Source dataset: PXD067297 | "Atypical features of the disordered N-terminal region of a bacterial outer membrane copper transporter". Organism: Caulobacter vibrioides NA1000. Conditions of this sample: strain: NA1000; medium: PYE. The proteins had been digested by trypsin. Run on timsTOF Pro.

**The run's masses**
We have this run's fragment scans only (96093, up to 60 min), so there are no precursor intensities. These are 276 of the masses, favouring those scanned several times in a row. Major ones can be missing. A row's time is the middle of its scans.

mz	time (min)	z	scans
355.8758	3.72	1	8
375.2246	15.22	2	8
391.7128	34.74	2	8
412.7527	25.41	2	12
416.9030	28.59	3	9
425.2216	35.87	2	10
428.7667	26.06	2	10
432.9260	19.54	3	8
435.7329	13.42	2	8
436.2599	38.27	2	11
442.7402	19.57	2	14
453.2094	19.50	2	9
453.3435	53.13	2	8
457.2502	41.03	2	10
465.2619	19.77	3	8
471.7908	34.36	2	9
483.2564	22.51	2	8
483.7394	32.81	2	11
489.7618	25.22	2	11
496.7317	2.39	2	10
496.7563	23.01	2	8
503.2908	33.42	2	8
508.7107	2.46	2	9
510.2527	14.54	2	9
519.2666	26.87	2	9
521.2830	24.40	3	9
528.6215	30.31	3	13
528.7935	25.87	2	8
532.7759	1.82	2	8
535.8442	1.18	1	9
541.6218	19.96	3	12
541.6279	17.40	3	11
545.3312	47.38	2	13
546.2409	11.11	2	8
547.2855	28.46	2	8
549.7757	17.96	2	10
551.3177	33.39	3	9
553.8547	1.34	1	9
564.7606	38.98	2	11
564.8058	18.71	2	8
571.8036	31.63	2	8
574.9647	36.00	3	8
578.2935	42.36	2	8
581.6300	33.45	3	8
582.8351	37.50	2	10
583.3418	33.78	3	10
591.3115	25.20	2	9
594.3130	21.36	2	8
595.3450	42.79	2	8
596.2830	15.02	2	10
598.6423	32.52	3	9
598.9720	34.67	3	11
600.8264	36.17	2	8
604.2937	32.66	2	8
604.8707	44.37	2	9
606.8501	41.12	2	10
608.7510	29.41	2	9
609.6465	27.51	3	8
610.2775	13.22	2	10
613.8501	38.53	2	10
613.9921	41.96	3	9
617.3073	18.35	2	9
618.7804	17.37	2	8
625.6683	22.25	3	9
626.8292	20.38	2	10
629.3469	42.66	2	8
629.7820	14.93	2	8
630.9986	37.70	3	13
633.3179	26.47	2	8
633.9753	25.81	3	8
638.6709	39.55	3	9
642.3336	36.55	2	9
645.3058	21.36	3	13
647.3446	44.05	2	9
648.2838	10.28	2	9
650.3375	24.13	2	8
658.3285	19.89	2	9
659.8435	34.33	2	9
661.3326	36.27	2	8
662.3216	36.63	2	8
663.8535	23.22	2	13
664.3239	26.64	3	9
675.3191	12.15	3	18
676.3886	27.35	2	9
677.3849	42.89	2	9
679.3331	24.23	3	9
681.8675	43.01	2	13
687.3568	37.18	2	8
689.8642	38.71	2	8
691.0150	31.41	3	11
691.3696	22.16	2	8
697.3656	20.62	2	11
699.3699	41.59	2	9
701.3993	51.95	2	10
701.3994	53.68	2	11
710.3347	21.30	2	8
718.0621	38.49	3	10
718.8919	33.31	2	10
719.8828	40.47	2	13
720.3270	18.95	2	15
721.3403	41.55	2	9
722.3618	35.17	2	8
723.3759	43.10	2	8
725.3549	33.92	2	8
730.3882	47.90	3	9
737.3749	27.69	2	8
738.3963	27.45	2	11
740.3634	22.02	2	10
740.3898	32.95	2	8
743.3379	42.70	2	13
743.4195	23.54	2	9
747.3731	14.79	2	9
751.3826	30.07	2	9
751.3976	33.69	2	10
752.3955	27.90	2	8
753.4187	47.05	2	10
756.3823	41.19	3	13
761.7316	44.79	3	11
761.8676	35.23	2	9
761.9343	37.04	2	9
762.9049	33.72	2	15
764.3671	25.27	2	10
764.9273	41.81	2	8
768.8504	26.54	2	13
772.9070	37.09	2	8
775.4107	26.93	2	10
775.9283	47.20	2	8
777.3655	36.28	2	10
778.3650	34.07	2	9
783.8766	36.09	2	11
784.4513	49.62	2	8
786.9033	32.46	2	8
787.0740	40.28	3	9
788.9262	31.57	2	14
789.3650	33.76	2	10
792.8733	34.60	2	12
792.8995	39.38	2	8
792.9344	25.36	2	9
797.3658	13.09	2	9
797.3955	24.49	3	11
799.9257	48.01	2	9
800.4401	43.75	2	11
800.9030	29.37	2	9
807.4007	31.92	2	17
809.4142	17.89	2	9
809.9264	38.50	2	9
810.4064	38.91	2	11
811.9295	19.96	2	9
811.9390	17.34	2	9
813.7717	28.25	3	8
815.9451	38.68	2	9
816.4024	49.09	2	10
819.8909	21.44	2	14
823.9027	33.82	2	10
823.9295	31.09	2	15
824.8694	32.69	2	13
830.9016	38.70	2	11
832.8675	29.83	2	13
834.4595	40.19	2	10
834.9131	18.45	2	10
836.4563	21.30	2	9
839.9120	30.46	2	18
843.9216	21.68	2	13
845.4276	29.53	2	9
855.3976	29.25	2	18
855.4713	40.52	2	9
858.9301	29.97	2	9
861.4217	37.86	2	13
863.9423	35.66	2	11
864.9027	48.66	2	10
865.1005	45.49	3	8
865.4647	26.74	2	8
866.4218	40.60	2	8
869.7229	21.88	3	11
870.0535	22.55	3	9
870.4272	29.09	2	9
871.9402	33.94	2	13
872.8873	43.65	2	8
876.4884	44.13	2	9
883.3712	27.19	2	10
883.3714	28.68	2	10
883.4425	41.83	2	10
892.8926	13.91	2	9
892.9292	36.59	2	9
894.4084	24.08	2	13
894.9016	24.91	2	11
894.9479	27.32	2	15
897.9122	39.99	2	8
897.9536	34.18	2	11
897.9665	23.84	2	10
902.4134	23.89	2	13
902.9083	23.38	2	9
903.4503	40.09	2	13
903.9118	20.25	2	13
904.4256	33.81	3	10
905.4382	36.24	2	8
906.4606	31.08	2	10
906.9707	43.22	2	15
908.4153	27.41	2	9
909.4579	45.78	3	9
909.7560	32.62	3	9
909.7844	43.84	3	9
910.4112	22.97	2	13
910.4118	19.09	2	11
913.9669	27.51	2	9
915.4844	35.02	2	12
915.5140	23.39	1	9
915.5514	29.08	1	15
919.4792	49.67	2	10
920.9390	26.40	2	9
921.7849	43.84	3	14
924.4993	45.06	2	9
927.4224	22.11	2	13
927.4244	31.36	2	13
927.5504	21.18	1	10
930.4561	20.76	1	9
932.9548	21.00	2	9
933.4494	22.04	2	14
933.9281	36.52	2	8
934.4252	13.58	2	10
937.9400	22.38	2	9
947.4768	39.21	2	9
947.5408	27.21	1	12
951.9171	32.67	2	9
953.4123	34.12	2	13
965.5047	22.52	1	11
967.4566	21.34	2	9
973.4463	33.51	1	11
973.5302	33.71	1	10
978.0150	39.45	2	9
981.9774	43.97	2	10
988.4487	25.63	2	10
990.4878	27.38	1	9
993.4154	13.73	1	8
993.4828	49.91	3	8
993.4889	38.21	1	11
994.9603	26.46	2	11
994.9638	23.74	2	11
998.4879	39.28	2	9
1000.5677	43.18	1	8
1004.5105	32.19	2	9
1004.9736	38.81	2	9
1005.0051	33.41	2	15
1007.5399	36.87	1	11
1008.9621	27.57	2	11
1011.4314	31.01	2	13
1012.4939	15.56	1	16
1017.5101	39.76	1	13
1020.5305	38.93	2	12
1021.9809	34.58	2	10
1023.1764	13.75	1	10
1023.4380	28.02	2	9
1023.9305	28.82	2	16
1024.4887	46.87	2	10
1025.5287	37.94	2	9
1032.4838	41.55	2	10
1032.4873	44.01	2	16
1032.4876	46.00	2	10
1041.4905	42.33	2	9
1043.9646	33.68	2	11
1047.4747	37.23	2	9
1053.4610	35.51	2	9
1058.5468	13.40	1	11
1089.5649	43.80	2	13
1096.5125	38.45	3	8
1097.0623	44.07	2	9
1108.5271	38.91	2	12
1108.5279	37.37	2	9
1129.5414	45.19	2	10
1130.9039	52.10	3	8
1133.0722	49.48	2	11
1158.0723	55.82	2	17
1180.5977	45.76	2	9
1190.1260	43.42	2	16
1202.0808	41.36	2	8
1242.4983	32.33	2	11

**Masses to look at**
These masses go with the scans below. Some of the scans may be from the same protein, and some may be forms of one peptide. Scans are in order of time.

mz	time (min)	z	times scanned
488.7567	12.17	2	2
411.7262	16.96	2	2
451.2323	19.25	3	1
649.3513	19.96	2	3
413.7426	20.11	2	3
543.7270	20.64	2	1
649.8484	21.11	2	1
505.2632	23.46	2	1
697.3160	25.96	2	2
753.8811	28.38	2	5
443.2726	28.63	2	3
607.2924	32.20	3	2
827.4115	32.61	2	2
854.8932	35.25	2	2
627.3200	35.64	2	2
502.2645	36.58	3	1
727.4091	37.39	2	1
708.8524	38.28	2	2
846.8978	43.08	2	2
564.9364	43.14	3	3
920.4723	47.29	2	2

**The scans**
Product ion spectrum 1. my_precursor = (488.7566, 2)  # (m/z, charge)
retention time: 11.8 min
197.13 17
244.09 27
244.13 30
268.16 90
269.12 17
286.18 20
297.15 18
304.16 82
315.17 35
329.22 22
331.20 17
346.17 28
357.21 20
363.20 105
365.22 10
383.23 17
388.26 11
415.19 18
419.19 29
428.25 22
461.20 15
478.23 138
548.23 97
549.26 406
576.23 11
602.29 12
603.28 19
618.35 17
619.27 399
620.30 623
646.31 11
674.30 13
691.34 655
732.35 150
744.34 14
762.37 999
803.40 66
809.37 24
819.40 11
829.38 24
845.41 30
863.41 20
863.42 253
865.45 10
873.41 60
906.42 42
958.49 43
Top candidate: LTAAAADSTR
Certainty: very strong
From: Outer membrane efflux protein (CCNA_00849, A0A0H3C7Y7)
Fragment assignments: 197.13 = b2-H2O | 244.13 = int(TAA) | 268.16 = b3-H2O | 286.18 = b3 | 315.17 = int(TAAA) | 329.22 = a4 | 346.17 = y7(2+) | 357.21 = b4 | 363.20 = y3 | 428.25 = b5 | 461.20 = y4-NH3 | 478.23 = y4 | 549.26 = y5 | 602.29 = y6-H2O | 603.28 = y6-NH3 | 620.30 = y6 | 674.30 = y7-NH3 | 691.34 = y7 | 762.37 = y8 | 845.41 = y9-H2O | 863.42 = y9
Another precursor seems to contribute: DGAIAEDER (2+), giving 244.09 = b3 | 304.16 = y2 | 419.19 = y3 | 548.23 = y4 | 619.27 = y5 | 732.35 = y6

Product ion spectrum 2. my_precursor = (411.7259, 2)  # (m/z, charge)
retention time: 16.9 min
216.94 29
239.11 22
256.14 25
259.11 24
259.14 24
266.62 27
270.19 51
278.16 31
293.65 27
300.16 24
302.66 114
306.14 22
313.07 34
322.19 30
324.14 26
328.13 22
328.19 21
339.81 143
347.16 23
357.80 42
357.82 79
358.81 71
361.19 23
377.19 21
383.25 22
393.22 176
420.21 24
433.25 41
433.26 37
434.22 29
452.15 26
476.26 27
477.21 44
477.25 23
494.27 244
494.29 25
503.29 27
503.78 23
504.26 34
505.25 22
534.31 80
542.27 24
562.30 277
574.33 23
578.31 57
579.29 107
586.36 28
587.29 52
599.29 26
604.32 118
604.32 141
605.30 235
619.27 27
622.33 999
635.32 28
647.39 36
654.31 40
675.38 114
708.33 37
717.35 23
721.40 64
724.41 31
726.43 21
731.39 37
Top candidate: TVQTAFR
Certainty: very strong
From: Outer membrane efflux protein (CCNA_00849, A0A0H3C7Y7)
Fragment assignments: 302.66 = y5-H2O(2+) | 322.19 = y2 | 393.22 = y3 | 476.26 = y4-H2O | 477.25 = y4-NH3 | 494.27 = y4 | 604.32 = y5-H2O | 605.30 = y5-NH3 | 622.33 = y5 | 721.40 = y6

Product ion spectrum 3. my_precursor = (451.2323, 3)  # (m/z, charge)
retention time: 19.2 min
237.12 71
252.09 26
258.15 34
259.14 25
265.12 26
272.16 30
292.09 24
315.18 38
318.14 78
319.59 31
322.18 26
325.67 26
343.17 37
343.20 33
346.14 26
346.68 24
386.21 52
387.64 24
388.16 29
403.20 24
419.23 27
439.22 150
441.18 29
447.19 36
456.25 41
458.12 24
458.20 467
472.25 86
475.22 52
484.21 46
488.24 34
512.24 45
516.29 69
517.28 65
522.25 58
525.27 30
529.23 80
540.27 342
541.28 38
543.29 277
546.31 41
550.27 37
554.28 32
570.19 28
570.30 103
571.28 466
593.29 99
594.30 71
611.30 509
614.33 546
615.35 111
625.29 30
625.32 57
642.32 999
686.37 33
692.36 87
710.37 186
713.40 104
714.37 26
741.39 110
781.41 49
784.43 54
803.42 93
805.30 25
Top candidate: ADRDIAVATYEK
Certainty: very strong
From: Outer membrane efflux protein (CCNA_00849, A0A0H3C7Y7)
Fragment assignments: 237.12 = int(TY-CO) | 258.15 = y2-H2O | 265.12 = int(TY) | 272.16 = int(VAT) | 439.22 = y3 | 441.18 = b4-NH3 | 456.25 = int(RDIA) | 458.20 = b4 | 522.25 = y4-H2O | 540.27 = y4 | 543.29 = a5 | 571.28 = b5 | 593.29 = y5-H2O | 611.30 = y5 | 614.33 = a6 | 625.29 = b6-NH3 | 642.32 = b6 | 692.36 = y6-H2O | 710.37 = y6 | 741.39 = b7 | 781.41 = y7

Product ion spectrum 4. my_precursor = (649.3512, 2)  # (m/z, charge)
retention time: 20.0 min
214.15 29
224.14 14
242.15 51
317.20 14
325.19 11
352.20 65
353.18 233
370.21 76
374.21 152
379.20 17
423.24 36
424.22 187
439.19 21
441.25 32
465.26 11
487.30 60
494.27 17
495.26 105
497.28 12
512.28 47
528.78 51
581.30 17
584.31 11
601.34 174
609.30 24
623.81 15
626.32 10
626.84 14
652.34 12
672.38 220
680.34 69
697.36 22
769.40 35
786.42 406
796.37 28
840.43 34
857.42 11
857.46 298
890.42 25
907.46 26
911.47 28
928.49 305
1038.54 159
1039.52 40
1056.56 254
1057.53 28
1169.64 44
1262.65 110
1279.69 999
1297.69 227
Top candidate: QLQAANANIGAAR
Certainty: very strong
From: Outer membrane efflux protein (CCNA_00849, A0A0H3C7Y7)
Fragment assignments: 214.15 = a2 | 224.14 = b2-H2O | 242.15 = b2 | 317.20 = y3 | 352.20 = b3-H2O | 353.18 = b3-NH3 | 370.21 = b3 | 374.21 = y4 | 423.24 = b4-H2O | 424.22 = b4-NH3 | 441.25 = b4 | 487.30 = y5 | 494.27 = b5-H2O | 495.26 = b5-NH3 | 512.28 = b5 | 528.78 = y11(2+) | 584.31 = y6-NH3 | 601.34 = y6 | 609.30 = b6-NH3 | 626.32 = b6 | 672.38 = y7 | 680.34 = b7-NH3 | 697.36 = b7 | 769.40 = y8-NH3 | 786.42 = y8 | 840.43 = y9-NH3 | 857.46 = y9 | 907.46 = b9-NH3 | 911.47 = y10-NH3 | 928.49 = y10 | 1039.52 = y11-NH3 | 1056.56 = y11 | 1169.64 = y12 | 1297.69 = prec

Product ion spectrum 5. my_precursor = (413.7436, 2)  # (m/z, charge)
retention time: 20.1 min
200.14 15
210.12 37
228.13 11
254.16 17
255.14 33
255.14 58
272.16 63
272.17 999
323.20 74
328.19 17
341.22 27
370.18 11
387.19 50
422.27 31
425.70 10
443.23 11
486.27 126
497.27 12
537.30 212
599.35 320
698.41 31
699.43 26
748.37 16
Top candidate: QVLVDPR
Certainty: very strong
From: Outer membrane efflux protein (CCNA_00849, A0A0H3C7Y7)
Fragment assignments: 200.14 = a2 | 210.12 = b2-H2O | 228.13 = b2 | 254.16 = y2-H2O | 255.14 = y2-NH3 | 272.17 = y2 | 323.20 = b3-H2O | 328.19 = int(LVD) | 341.22 = b3 | 370.18 = y3-NH3 | 387.19 = y3 | 422.27 = b4-H2O | 486.27 = y4 | 537.30 = b5-H2O | 599.35 = y5 | 698.41 = y6

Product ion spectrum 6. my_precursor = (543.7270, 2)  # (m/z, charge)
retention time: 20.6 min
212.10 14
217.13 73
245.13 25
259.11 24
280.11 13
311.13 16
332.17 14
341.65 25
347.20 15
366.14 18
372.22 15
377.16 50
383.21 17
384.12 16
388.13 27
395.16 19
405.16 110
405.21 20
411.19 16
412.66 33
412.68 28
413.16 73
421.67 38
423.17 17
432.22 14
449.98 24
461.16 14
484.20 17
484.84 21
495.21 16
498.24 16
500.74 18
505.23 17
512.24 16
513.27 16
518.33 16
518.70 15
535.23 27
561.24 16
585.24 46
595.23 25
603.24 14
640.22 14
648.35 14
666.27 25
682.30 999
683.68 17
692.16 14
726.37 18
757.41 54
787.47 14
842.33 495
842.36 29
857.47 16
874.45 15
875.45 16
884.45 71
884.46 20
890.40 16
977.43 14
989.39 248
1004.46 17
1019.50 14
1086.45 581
Top candidate: PFC[+57.0215]PYC[+57.0215]SR
Certainty: strong
From: Glutaredoxin (CCNA_00872, A0A0H3C4T7)
Fragment assignments: 217.13 = a2 | 245.13 = b2 | 341.65 = y5(2+) | 377.16 = a3 | 405.16 = b3 | 412.66 = y6-H2O(2+) | 421.67 = y6(2+) | 484.20 = b4-H2O | 495.21 = y7(2+) | 585.24 = y4 | 682.30 = y5 | 842.33 = y6 | 989.39 = y7 | 1086.45 = prec

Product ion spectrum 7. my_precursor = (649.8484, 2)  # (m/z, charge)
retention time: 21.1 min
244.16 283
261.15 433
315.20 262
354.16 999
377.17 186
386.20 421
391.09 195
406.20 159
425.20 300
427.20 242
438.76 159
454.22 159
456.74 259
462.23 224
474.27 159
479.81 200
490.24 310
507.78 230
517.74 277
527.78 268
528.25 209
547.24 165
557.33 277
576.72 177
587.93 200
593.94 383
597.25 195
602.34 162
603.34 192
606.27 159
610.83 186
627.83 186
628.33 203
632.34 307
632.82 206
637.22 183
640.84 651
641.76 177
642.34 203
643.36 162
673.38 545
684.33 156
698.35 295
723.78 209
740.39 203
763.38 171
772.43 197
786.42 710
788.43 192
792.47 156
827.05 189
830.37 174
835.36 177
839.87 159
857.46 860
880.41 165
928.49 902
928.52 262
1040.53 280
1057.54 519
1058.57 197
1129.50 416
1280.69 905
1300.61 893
Relative to scan 4, the neutral mass is about 0.99 Da heavier. Shared peaks include that scan's y8, y9 and y10. Shifted by that mass: that scan's b7 to 698.35, y11 to 1057.54.
Top candidate: QLQ[+0.9840]AANANIGAAR
Certainty: weak
From: Outer membrane efflux protein (CCNA_00849, A0A0H3C7Y7), if the peptide is right
Fragment assignments: 354.16 = b3-NH3 | 640.84 = prec-H2O(2+) | 698.35 = b7 | 786.42 = y8 | 857.46 = y9 | 928.49 = y10 | 1057.54 = y11

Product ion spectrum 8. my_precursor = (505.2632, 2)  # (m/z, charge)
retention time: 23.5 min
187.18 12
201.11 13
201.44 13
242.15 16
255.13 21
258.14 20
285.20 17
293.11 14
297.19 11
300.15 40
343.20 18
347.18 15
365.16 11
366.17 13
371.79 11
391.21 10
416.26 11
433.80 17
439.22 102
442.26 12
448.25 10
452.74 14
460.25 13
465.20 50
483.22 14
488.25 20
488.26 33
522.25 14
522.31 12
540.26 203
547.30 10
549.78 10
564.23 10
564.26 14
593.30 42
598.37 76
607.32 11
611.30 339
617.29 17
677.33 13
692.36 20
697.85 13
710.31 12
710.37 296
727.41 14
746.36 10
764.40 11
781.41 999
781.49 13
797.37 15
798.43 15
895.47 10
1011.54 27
Compared with scan 3, the neutral mass is about 342.16 Da lighter. Recurring here: scan 3's y3, y4, y5, y6 and y7. Shifted by that mass: that scan's b6 to 300.15 (b3 here).
Top candidate: DIAVATYEK
Certainty: very strong
From: Outer membrane efflux protein (CCNA_00849, A0A0H3C7Y7)
Fragment assignments: 242.15 = int(AVA) | 258.14 = y2-H2O | 293.11 = int(YE) | 300.15 = b3 | 391.21 = y7(2+) | 439.22 = y3 | 465.20 = int(ATYE) | 522.25 = y4-H2O | 540.26 = y4 | 593.30 = y5-H2O | 611.30 = y5 | 692.36 = y6-H2O | 710.37 = y6 | 781.41 = y7

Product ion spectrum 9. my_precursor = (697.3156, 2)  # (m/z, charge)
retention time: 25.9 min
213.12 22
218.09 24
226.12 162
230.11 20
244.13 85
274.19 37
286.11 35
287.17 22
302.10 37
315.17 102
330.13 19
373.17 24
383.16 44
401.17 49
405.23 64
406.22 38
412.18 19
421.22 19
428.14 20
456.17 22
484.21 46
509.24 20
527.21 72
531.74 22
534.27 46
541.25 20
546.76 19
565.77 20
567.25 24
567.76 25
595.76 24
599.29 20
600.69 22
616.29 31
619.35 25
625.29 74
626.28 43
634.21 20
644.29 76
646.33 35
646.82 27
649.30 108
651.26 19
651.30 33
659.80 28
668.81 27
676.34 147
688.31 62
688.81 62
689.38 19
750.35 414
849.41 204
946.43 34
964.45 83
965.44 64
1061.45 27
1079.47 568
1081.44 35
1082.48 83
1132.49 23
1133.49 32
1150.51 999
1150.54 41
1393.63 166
Top candidate: none found

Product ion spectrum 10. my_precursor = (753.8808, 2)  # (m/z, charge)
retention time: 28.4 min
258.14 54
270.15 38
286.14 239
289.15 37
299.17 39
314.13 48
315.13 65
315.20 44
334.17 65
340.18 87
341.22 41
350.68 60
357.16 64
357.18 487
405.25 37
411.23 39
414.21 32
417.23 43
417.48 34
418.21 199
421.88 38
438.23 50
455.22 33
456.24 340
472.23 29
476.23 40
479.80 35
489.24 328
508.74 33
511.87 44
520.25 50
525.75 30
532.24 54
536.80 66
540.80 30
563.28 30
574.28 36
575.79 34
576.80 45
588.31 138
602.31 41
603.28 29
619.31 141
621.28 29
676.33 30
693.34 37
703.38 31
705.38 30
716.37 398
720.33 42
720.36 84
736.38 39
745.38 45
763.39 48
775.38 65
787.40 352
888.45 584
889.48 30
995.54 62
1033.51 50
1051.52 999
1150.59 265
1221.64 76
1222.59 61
Top candidate: ADVAVYTAQVAQDR
Certainty: very strong
From: Outer membrane efflux protein (CCNA_00849, A0A0H3C7Y7)
Fragment assignments: 258.14 = a3 | 286.14 = b3 | 315.13 = int(AQD) | 334.17 = int(AVY) | 357.18 = b4 | 418.21 = y3 | 438.23 = b5-H2O | 456.24 = b5 | 489.24 = y4 | 575.79 = y10(2+) | 588.31 = y5 | 602.31 = y11-H2O(2+) | 619.31 = b6 | 716.37 = y6 | 720.36 = b7 | 787.40 = y7 | 888.45 = y8 | 1033.51 = y9-H2O | 1051.52 = y9 | 1150.59 = y10 | 1221.64 = y11

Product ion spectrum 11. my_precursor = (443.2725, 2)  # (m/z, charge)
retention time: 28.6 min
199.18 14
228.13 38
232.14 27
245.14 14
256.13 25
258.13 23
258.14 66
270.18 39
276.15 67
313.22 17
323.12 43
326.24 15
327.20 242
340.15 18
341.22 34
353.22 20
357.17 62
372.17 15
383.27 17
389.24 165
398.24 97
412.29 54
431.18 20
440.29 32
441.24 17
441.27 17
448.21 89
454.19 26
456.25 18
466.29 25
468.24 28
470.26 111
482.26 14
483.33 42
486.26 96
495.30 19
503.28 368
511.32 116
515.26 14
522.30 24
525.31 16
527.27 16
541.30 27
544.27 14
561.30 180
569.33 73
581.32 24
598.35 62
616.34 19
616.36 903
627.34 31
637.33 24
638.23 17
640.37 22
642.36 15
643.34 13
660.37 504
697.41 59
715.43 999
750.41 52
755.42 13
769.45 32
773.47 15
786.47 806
Top candidate: VAVLNIEK
Certainty: very strong
From: Outer membrane efflux protein (CCNA_00849, A0A0H3C7Y7)
Fragment assignments: 228.13 = int(LN) | 258.14 = y2-H2O | 270.18 = b3 | 276.15 = y2 | 327.20 = int(VLN) | 341.22 = int(LNI) | 357.17 = int(NIE) | 389.24 = y3 | 398.24 = int(AVLN) | 440.29 = int(VLNI) | 470.26 = int(LNIE) | 486.26 = y4-NH3 | 503.28 = y4 | 598.35 = y5-H2O | 616.36 = y5 | 715.43 = y6 | 769.45 = y7-NH3 | 786.47 = y7
Another precursor seems to contribute: LIVLSEGR (2+), giving 232.14 = y2 | 326.24 = b3 | 448.21 = y4 | 561.30 = y5 | 660.37 = y6

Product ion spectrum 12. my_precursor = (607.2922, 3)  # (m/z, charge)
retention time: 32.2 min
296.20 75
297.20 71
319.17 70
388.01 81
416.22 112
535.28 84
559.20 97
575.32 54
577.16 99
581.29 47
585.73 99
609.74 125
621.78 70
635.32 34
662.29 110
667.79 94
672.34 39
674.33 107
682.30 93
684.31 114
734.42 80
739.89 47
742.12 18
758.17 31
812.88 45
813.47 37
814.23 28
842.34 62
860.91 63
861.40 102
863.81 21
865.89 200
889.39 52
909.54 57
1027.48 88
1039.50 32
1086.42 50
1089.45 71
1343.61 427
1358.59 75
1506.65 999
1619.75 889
Top candidate: VTIYTRPFC[+57.0215]PYC[+57.0215]SR
Certainty: very strong
From: Glutaredoxin (CCNA_00872, A0A0H3C4T7)
Fragment assignments: 296.20 = b3-H2O | 621.78 = y9(2+) | 682.30 = y5 | 734.42 = b6 | 813.47 = b7-H2O | 842.34 = y6 | 860.91 = y13(2+) | 1343.61 = y10 | 1506.65 = y11 | 1619.75 = y12

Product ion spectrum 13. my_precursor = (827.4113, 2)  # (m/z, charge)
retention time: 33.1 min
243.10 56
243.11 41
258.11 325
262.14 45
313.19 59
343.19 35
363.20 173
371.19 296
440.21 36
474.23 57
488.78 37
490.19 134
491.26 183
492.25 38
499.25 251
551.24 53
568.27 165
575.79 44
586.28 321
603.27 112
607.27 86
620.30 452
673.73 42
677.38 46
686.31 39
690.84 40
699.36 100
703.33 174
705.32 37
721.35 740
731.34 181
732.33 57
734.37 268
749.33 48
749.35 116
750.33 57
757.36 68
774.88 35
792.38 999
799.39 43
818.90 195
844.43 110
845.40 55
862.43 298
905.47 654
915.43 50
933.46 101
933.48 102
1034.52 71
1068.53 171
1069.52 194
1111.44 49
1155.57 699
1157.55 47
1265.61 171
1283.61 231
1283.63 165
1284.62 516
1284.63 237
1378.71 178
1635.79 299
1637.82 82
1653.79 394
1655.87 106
Top candidate: DAALQSYLATEQTSR
Certainty: very strong
From: Outer membrane efflux protein (CCNA_00849, A0A0H3C7Y7)
Fragment assignments: 258.11 = b3 | 313.19 = int(ALQ) | 363.20 = y3 | 371.19 = b4 | 474.23 = y4-NH3 | 491.26 = y4 | 492.25 = int(LQSY) | 499.25 = b5 | 568.27 = b6-H2O | 586.28 = b6 | 603.27 = y5-NH3 | 620.30 = y5 | 703.33 = y6-H2O | 721.35 = y6 | 731.34 = b7-H2O | 732.33 = b7-NH3 | 734.37 = y13(2+) | 749.35 = b7 | 792.38 = y7 | 818.90 = prec-NH3(2+) | 844.43 = b8-H2O | 845.40 = b8-NH3 | 862.43 = b8 | 905.47 = y8 | 933.48 = b9 | 1034.52 = b10 | 1068.53 = y9 | 1155.57 = y10 | 1265.61 = y11-H2O | 1283.63 = y11 | 1284.63 = y11 M+1 | 1378.71 = y12-H2O

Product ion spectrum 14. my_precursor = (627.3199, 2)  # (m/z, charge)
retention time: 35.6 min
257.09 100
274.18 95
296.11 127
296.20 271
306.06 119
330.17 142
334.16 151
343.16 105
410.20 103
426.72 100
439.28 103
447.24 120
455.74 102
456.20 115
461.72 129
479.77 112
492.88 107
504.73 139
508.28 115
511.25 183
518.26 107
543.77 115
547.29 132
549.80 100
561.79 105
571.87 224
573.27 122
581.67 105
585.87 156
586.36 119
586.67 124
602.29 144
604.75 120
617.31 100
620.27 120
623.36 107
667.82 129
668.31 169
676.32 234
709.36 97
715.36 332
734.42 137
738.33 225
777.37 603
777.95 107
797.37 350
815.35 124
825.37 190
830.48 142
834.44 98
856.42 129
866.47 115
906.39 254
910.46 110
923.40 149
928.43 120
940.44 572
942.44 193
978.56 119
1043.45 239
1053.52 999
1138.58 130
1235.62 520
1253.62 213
Compared with scan 12, the neutral mass is about 566.23 Da lighter. Shared peaks include scan 12's b6. Moved by the same mass: scan 12's y10 to 777.37 (y6 here), y11 to 940.44 (y7 here), y12 to 1053.52 (y8 here).
Top candidate: VTIYTRPFC[+57.0215]P
Certainty: very strong
From: Glutaredoxin (CCNA_00872, A0A0H3C4T7)
Fragment assignments: 296.20 = b3-H2O | 461.72 = y7-H2O(2+) | 518.26 = y8-H2O(2+) | 676.32 = y5 | 734.42 = b6 | 777.37 = y6 | 923.40 = y7-NH3 | 940.44 = y7 | 978.56 = b8 | 1053.52 = y8 | 1138.58 = b9

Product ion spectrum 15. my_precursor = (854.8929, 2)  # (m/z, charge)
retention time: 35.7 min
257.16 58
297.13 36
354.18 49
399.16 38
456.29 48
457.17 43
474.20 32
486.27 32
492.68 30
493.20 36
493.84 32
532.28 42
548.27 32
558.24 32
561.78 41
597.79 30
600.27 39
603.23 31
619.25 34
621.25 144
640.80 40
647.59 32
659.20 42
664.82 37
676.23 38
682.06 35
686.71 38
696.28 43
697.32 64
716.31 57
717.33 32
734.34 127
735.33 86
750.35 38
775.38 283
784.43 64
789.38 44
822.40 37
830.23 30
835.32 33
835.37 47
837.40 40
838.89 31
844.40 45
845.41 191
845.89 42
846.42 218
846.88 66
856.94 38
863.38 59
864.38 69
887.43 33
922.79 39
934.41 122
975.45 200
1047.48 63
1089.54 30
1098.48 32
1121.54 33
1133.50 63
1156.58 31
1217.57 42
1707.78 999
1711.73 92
Top candidate: GADFTEIEAGM[+15.9949]DPALR
Certainty: strong
From: Glutaredoxin (CCNA_00872, A0A0H3C4T7)
Fragment assignments: 456.29 = y4 | 474.20 = b5-H2O | 621.25 = b6 | 716.31 = b7-H2O | 734.34 = b7 | 775.38 = y7 | 845.89 = prec-H2O(2+) | 846.42 = y8 | 863.38 = b8 | 934.41 = b9 | 975.45 = y9 | 1217.57 = y11
Another precursor seems to contribute: GSLGGGFSSGGFSGGSFSR (2+), giving 750.35 = b9 | 844.40 = y8 | 864.38 = b11 | 1098.48 = b13

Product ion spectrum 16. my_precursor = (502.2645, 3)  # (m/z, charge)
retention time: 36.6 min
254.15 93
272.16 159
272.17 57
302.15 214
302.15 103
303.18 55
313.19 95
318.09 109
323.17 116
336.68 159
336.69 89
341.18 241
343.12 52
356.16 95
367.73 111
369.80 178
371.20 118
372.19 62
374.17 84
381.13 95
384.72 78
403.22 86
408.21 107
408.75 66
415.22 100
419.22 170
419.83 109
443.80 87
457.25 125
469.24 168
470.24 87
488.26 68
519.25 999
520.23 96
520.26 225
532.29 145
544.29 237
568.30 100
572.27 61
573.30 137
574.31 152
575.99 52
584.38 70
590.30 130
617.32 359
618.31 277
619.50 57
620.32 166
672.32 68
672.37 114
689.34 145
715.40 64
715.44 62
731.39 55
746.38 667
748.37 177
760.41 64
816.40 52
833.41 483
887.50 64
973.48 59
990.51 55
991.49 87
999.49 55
Top candidate: SALFPGVSGAVSEQR
Certainty: very strong
From: Outer membrane efflux protein (CCNA_00849, A0A0H3C7Y7)
Fragment assignments: 254.15 = b3-H2O | 272.16 = b3 | 302.15 = int(FPG) | 303.18 = y2 | 341.18 = int(PGVS) | 408.21 = y8-H2O(2+) | 419.22 = b4 | 469.24 = int(PGVSGA) | 519.25 = y4 | 573.30 = b6 | 617.32 = y12(2+) | 618.31 = y5 | 672.32 = y6-NH3 | 672.37 = b7 | 689.34 = y6 | 746.38 = y7 | 833.41 = y8

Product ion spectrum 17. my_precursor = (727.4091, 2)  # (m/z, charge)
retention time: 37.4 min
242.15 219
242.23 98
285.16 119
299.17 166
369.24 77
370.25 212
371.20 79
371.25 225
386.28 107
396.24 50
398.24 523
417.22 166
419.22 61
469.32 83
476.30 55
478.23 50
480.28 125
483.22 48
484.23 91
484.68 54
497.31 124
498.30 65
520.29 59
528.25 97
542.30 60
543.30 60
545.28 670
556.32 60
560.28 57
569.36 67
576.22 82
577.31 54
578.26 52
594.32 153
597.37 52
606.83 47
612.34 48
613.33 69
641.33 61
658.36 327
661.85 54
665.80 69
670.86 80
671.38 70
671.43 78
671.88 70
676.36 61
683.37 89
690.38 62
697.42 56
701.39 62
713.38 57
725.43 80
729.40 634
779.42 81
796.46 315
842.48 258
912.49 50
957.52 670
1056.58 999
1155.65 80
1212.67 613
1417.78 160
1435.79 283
Top candidate: LQGVVDLALQQNR
Certainty: very strong
From: Outer membrane efflux protein (CCNA_00849, A0A0H3C7Y7)
Fragment assignments: 242.15 = b2 | 285.16 = int(QGV) | 299.17 = b3 | 398.24 = b4 | 417.22 = y3 | 480.28 = b5-NH3 | 497.31 = b5 | 520.29 = y9-NH3(2+) | 528.25 = y4-NH3 | 545.28 = y4 | 594.32 = b6-H2O | 606.83 = y11(2+) | 612.34 = b6 | 641.33 = y5-NH3 | 658.36 = y5 | 661.85 = y12-H2O(2+) | 670.86 = y12(2+) | 697.42 = a7 | 725.43 = b7 | 729.40 = y6 | 779.42 = b8-NH3 | 796.46 = b8 | 842.48 = y7 | 957.52 = y8 | 1056.58 = y9 | 1155.65 = y10 | 1212.67 = y11

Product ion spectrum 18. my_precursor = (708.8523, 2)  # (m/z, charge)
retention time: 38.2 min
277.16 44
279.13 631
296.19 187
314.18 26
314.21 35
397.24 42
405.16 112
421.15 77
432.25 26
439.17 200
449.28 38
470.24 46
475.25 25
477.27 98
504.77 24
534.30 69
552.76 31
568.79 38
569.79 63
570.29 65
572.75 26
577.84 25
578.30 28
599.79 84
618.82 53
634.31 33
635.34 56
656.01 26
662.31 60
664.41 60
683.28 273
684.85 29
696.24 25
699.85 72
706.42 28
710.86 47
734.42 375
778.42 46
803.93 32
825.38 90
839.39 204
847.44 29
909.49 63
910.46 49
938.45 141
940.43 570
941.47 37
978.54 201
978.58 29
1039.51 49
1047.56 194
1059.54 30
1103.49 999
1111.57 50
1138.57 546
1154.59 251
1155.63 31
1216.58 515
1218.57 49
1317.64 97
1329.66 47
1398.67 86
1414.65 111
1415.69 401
Compared with scan 14, this peptide measures about 163.06 Da heavier. Shared peaks include that scan's b6, b8 and b9. Moved by the same mass: that scan's y5 to 839.39 (y6 here), y6 to 940.43 (y7 here), y7 to 1103.49 (y8 here), y8 to 1216.58 (y9 here).
Top candidate: VTIYTRPFC[+57.0215]PY
Certainty: very strong
From: Glutaredoxin (CCNA_00872, A0A0H3C4T7)
Fragment assignments: 277.16 = int(IY) | 279.13 = y2 | 296.19 = b3-H2O | 314.21 = b3 | 405.16 = int(PFC[+57.0215]) | 421.15 = y3-H2O | 439.17 = y3 | 477.27 = b4 | 534.30 = int(IYTR) | 569.79 = b9(2+) | 570.29 = b9(2+) M+1 | 599.79 = y9-H2O(2+) | 683.28 = y5 | 699.85 = prec-H2O(2+) | 706.42 = a6 | 734.42 = b6 | 839.39 = y6 | 940.43 = y7 | 978.54 = b8 | 1103.49 = y8 | 1138.57 = b9 | 1216.58 = y9 | 1317.64 = y10

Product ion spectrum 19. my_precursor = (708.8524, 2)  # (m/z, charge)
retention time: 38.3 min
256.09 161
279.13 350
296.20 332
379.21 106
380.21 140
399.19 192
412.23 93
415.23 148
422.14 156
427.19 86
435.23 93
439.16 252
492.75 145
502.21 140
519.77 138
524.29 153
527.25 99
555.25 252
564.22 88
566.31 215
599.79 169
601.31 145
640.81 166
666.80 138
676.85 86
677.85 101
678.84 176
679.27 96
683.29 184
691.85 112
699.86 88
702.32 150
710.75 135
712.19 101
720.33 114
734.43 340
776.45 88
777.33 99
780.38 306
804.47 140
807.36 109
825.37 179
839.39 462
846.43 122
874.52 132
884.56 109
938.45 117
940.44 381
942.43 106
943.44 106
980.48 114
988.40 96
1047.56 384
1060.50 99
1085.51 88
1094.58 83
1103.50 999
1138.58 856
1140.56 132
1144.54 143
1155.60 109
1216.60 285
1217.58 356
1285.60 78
Same precursor as scan 18 and at about the same time. The peaks in common include scan 18's b9, y2, y3, y5, y6, y7, y8 and y9.
Top candidate: VTIYTRPFC[+57.0215]PY
Certainty: very strong
From: Glutaredoxin (CCNA_00872, A0A0H3C4T7)
Fragment assignments: 279.13 = y2 | 296.20 = b3-H2O | 439.16 = y3 | 502.21 = int(PFC[+57.0215]P) | 599.79 = y9-H2O(2+) | 683.29 = y5 | 699.86 = prec-H2O(2+) | 734.43 = b6 | 839.39 = y6 | 940.44 = y7 | 1085.51 = y8-H2O | 1103.50 = y8 | 1138.58 = b9 | 1216.60 = y9

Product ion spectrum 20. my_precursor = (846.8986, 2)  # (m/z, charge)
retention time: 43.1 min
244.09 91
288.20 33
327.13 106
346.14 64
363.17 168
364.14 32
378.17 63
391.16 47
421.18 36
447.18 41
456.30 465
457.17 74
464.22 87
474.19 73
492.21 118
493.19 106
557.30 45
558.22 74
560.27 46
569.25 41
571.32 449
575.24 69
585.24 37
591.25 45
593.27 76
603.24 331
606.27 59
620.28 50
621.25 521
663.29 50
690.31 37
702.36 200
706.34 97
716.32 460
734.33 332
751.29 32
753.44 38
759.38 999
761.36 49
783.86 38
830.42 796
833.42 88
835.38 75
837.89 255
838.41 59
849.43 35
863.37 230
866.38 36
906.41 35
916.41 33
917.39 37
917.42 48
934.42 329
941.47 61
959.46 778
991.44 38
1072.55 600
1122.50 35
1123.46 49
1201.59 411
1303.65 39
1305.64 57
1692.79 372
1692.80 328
Compared with scan 15, the neutral mass is about 15.99 Da lighter. Shared peaks include scan 15's b6, b7, b8, b9 and y4. Shifted by that mass: scan 15's y7 to 759.38, y8 to 830.42, y9 to 959.46, y11 to 1201.59.
Top candidate: GADFTEIEAGMDPALR
Certainty: very strong
From: Glutaredoxin (CCNA_00872, A0A0H3C4T7)
Fragment assignments: 244.09 = b3 | 288.20 = y2 | 363.17 = a4 | 378.17 = int(FTE) | 391.16 = b4 | 456.30 = y4 | 474.19 = b5-H2O | 492.21 = b5 | 493.19 = int(DFTE) | 571.32 = y5 | 603.24 = b6-H2O | 621.25 = b6 | 702.36 = y6 | 706.34 = a7 | 716.32 = b7-H2O | 734.33 = b7 | 759.38 = y7 | 830.42 = y8 | 835.38 = a8 | 837.89 = prec-H2O(2+) | 863.37 = b8 | 916.41 = b9-H2O | 934.42 = b9 | 959.46 = y9 | 991.44 = b10 | 1072.55 = y10 | 1122.50 = b11 | 1201.59 = y11 | 1692.79 = prec

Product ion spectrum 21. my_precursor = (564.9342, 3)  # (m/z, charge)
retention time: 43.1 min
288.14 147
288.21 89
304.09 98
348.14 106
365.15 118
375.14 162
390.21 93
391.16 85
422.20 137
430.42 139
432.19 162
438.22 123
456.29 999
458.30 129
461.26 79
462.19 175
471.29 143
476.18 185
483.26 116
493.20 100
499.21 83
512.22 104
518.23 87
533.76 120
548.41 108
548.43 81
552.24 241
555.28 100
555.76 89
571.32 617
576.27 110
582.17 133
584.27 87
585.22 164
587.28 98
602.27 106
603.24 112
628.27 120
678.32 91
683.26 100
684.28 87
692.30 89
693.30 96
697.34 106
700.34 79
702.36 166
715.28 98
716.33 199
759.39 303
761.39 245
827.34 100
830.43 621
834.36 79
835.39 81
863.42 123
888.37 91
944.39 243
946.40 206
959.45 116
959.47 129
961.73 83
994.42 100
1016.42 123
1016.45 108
The same neutral mass as scan 20, at another charge and at about the same time. The peaks in common include that scan's b4, y2, y4, y5, y6, y7, y8 and y9.
Top candidate: GADFTEIEAGMDPALR
Certainty: strong
From: Glutaredoxin (CCNA_00872, A0A0H3C4T7)
Fragment assignments: 288.21 = y2 | 375.14 = int(AGMD) | 391.16 = b4 | 456.29 = y4 | 493.20 = int(DFTE) | 571.32 = y5 | 603.24 = b6-H2O | 702.36 = y6 | 716.33 = b7-H2O | 759.39 = y7 | 830.43 = y8 | 959.47 = y9

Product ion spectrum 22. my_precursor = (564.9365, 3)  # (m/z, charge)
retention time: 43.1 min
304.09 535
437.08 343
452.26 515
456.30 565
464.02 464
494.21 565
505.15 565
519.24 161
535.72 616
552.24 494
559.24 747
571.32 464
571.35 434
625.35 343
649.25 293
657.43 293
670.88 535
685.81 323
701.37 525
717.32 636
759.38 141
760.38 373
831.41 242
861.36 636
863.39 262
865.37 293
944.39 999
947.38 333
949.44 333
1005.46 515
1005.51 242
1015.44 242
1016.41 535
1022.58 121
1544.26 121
The same neutral mass as scan 20, in a different charge state and at about the same time. Shared peaks include scan 20's b8, y4, y5 and y7.
Top candidate: GADFTEIEAGMDPALR
Certainty: strong
From: Glutaredoxin (CCNA_00872, A0A0H3C4T7)
Fragment assignments: 456.30 = y4 | 571.32 = y5 | 759.38 = y7 | 863.39 = b8

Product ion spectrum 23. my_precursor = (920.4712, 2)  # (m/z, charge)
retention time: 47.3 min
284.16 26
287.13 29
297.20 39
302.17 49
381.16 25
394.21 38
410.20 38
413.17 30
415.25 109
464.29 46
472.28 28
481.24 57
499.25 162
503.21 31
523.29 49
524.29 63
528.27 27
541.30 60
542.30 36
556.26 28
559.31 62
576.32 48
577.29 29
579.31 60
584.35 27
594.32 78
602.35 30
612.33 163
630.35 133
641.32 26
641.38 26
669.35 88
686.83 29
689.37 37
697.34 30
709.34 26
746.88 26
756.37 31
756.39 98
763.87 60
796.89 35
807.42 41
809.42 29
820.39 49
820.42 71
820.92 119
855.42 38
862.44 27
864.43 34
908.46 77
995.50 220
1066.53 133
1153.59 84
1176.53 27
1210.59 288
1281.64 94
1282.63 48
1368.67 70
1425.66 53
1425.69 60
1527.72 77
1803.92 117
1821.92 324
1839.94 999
Top candidate: ISLTGSAGSASTDLDGLFK
Certainty: strong
From: Outer membrane efflux protein (CCNA_00849, A0A0H3C7Y7)
Fragment assignments: 415.25 = b4 | 464.29 = y4 | 472.28 = b5 | 541.30 = b6-H2O | 559.31 = b6 | 577.29 = y11(2+) | 579.31 = y5 | 602.35 = a7 | 612.33 = b7-H2O | 630.35 = b7 | 641.32 = y13(2+) | 669.35 = b8-H2O | 756.39 = b9-H2O | 763.87 = y16(2+) | 807.42 = y7 | 820.42 = y17(2+) | 820.92 = y17(2+) M+1 | 855.42 = y18-NH3(2+) | 908.46 = y8 | 995.50 = y9 | 1066.53 = y10 | 1153.59 = y11 | 1210.59 = y12 | 1281.64 = y13 | 1368.67 = y14 | 1425.69 = y15 | 1839.94 = prec

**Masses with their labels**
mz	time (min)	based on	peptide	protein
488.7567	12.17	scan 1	LTAAAADSTR	Outer membrane efflux protein (A0A0H3C7Y7)
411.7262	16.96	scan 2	TVQTAFR	Outer membrane efflux protein (A0A0H3C7Y7)
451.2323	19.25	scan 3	ADRDIAVATYEK	Outer membrane efflux protein (A0A0H3C7Y7)
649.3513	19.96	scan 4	QLQAANANIGAAR	Outer membrane efflux protein (A0A0H3C7Y7)
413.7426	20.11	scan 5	QVLVDPR	Outer membrane efflux protein (A0A0H3C7Y7)
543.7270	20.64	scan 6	PFC[+57.0215]PYC[+57.0215]SR	Glutaredoxin (A0A0H3C4T7)
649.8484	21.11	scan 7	QLQ[+0.9840]AANANIGAAR (uncertain)	Outer membrane efflux protein (A0A0H3C7Y7), if the peptide is right
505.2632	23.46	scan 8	DIAVATYEK	Outer membrane efflux protein (A0A0H3C7Y7)
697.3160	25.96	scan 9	unknown	-
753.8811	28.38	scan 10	ADVAVYTAQVAQDR	Outer membrane efflux protein (A0A0H3C7Y7)
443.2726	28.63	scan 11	VAVLNIEK	Outer membrane efflux protein (A0A0H3C7Y7)
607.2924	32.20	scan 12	VTIYTRPFC[+57.0215]PYC[+57.0215]SR	Glutaredoxin (A0A0H3C4T7)
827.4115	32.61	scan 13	DAALQSYLATEQTSR	Outer membrane efflux protein (A0A0H3C7Y7)
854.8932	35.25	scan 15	GADFTEIEAGM[+15.9949]DPALR	Glutaredoxin (A0A0H3C4T7)
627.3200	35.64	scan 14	VTIYTRPFC[+57.0215]P	Glutaredoxin (A0A0H3C4T7)
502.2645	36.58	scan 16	SALFPGVSGAVSEQR	Outer membrane efflux protein (A0A0H3C7Y7)
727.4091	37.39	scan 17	LQGVVDLALQQNR	Outer membrane efflux protein (A0A0H3C7Y7)
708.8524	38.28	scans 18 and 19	VTIYTRPFC[+57.0215]PY	Glutaredoxin (A0A0H3C4T7)
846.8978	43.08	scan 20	GADFTEIEAGMDPALR	Glutaredoxin (A0A0H3C4T7)
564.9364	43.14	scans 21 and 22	GADFTEIEAGMDPALR	Glutaredoxin (A0A0H3C4T7)
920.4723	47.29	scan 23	ISLTGSAGSASTDLDGLFK	Outer membrane efflux protein (A0A0H3C7Y7)

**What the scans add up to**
- Scans 1, 2, 3, 4, 5, 8, 10, 11, 13, 16, 17 and 23: 12 peptides of Outer membrane efflux protein (CCNA_00849, A0A0H3C7Y7). These scans cover residues 55-74, 78-85, 95-109, 150-164, 231-244, 295-307, 314-332, 363-381 and 403-412 of its 467 residues. Scan 7 may belong here too.
- Scans 6, 12, 14, 15, 18, 19, 20, 21 and 22: 5 peptides of Glutaredoxin (CCNA_00872, A0A0H3C4T7). These scans cover residues 4-17 and 26-41 of its 84 residues.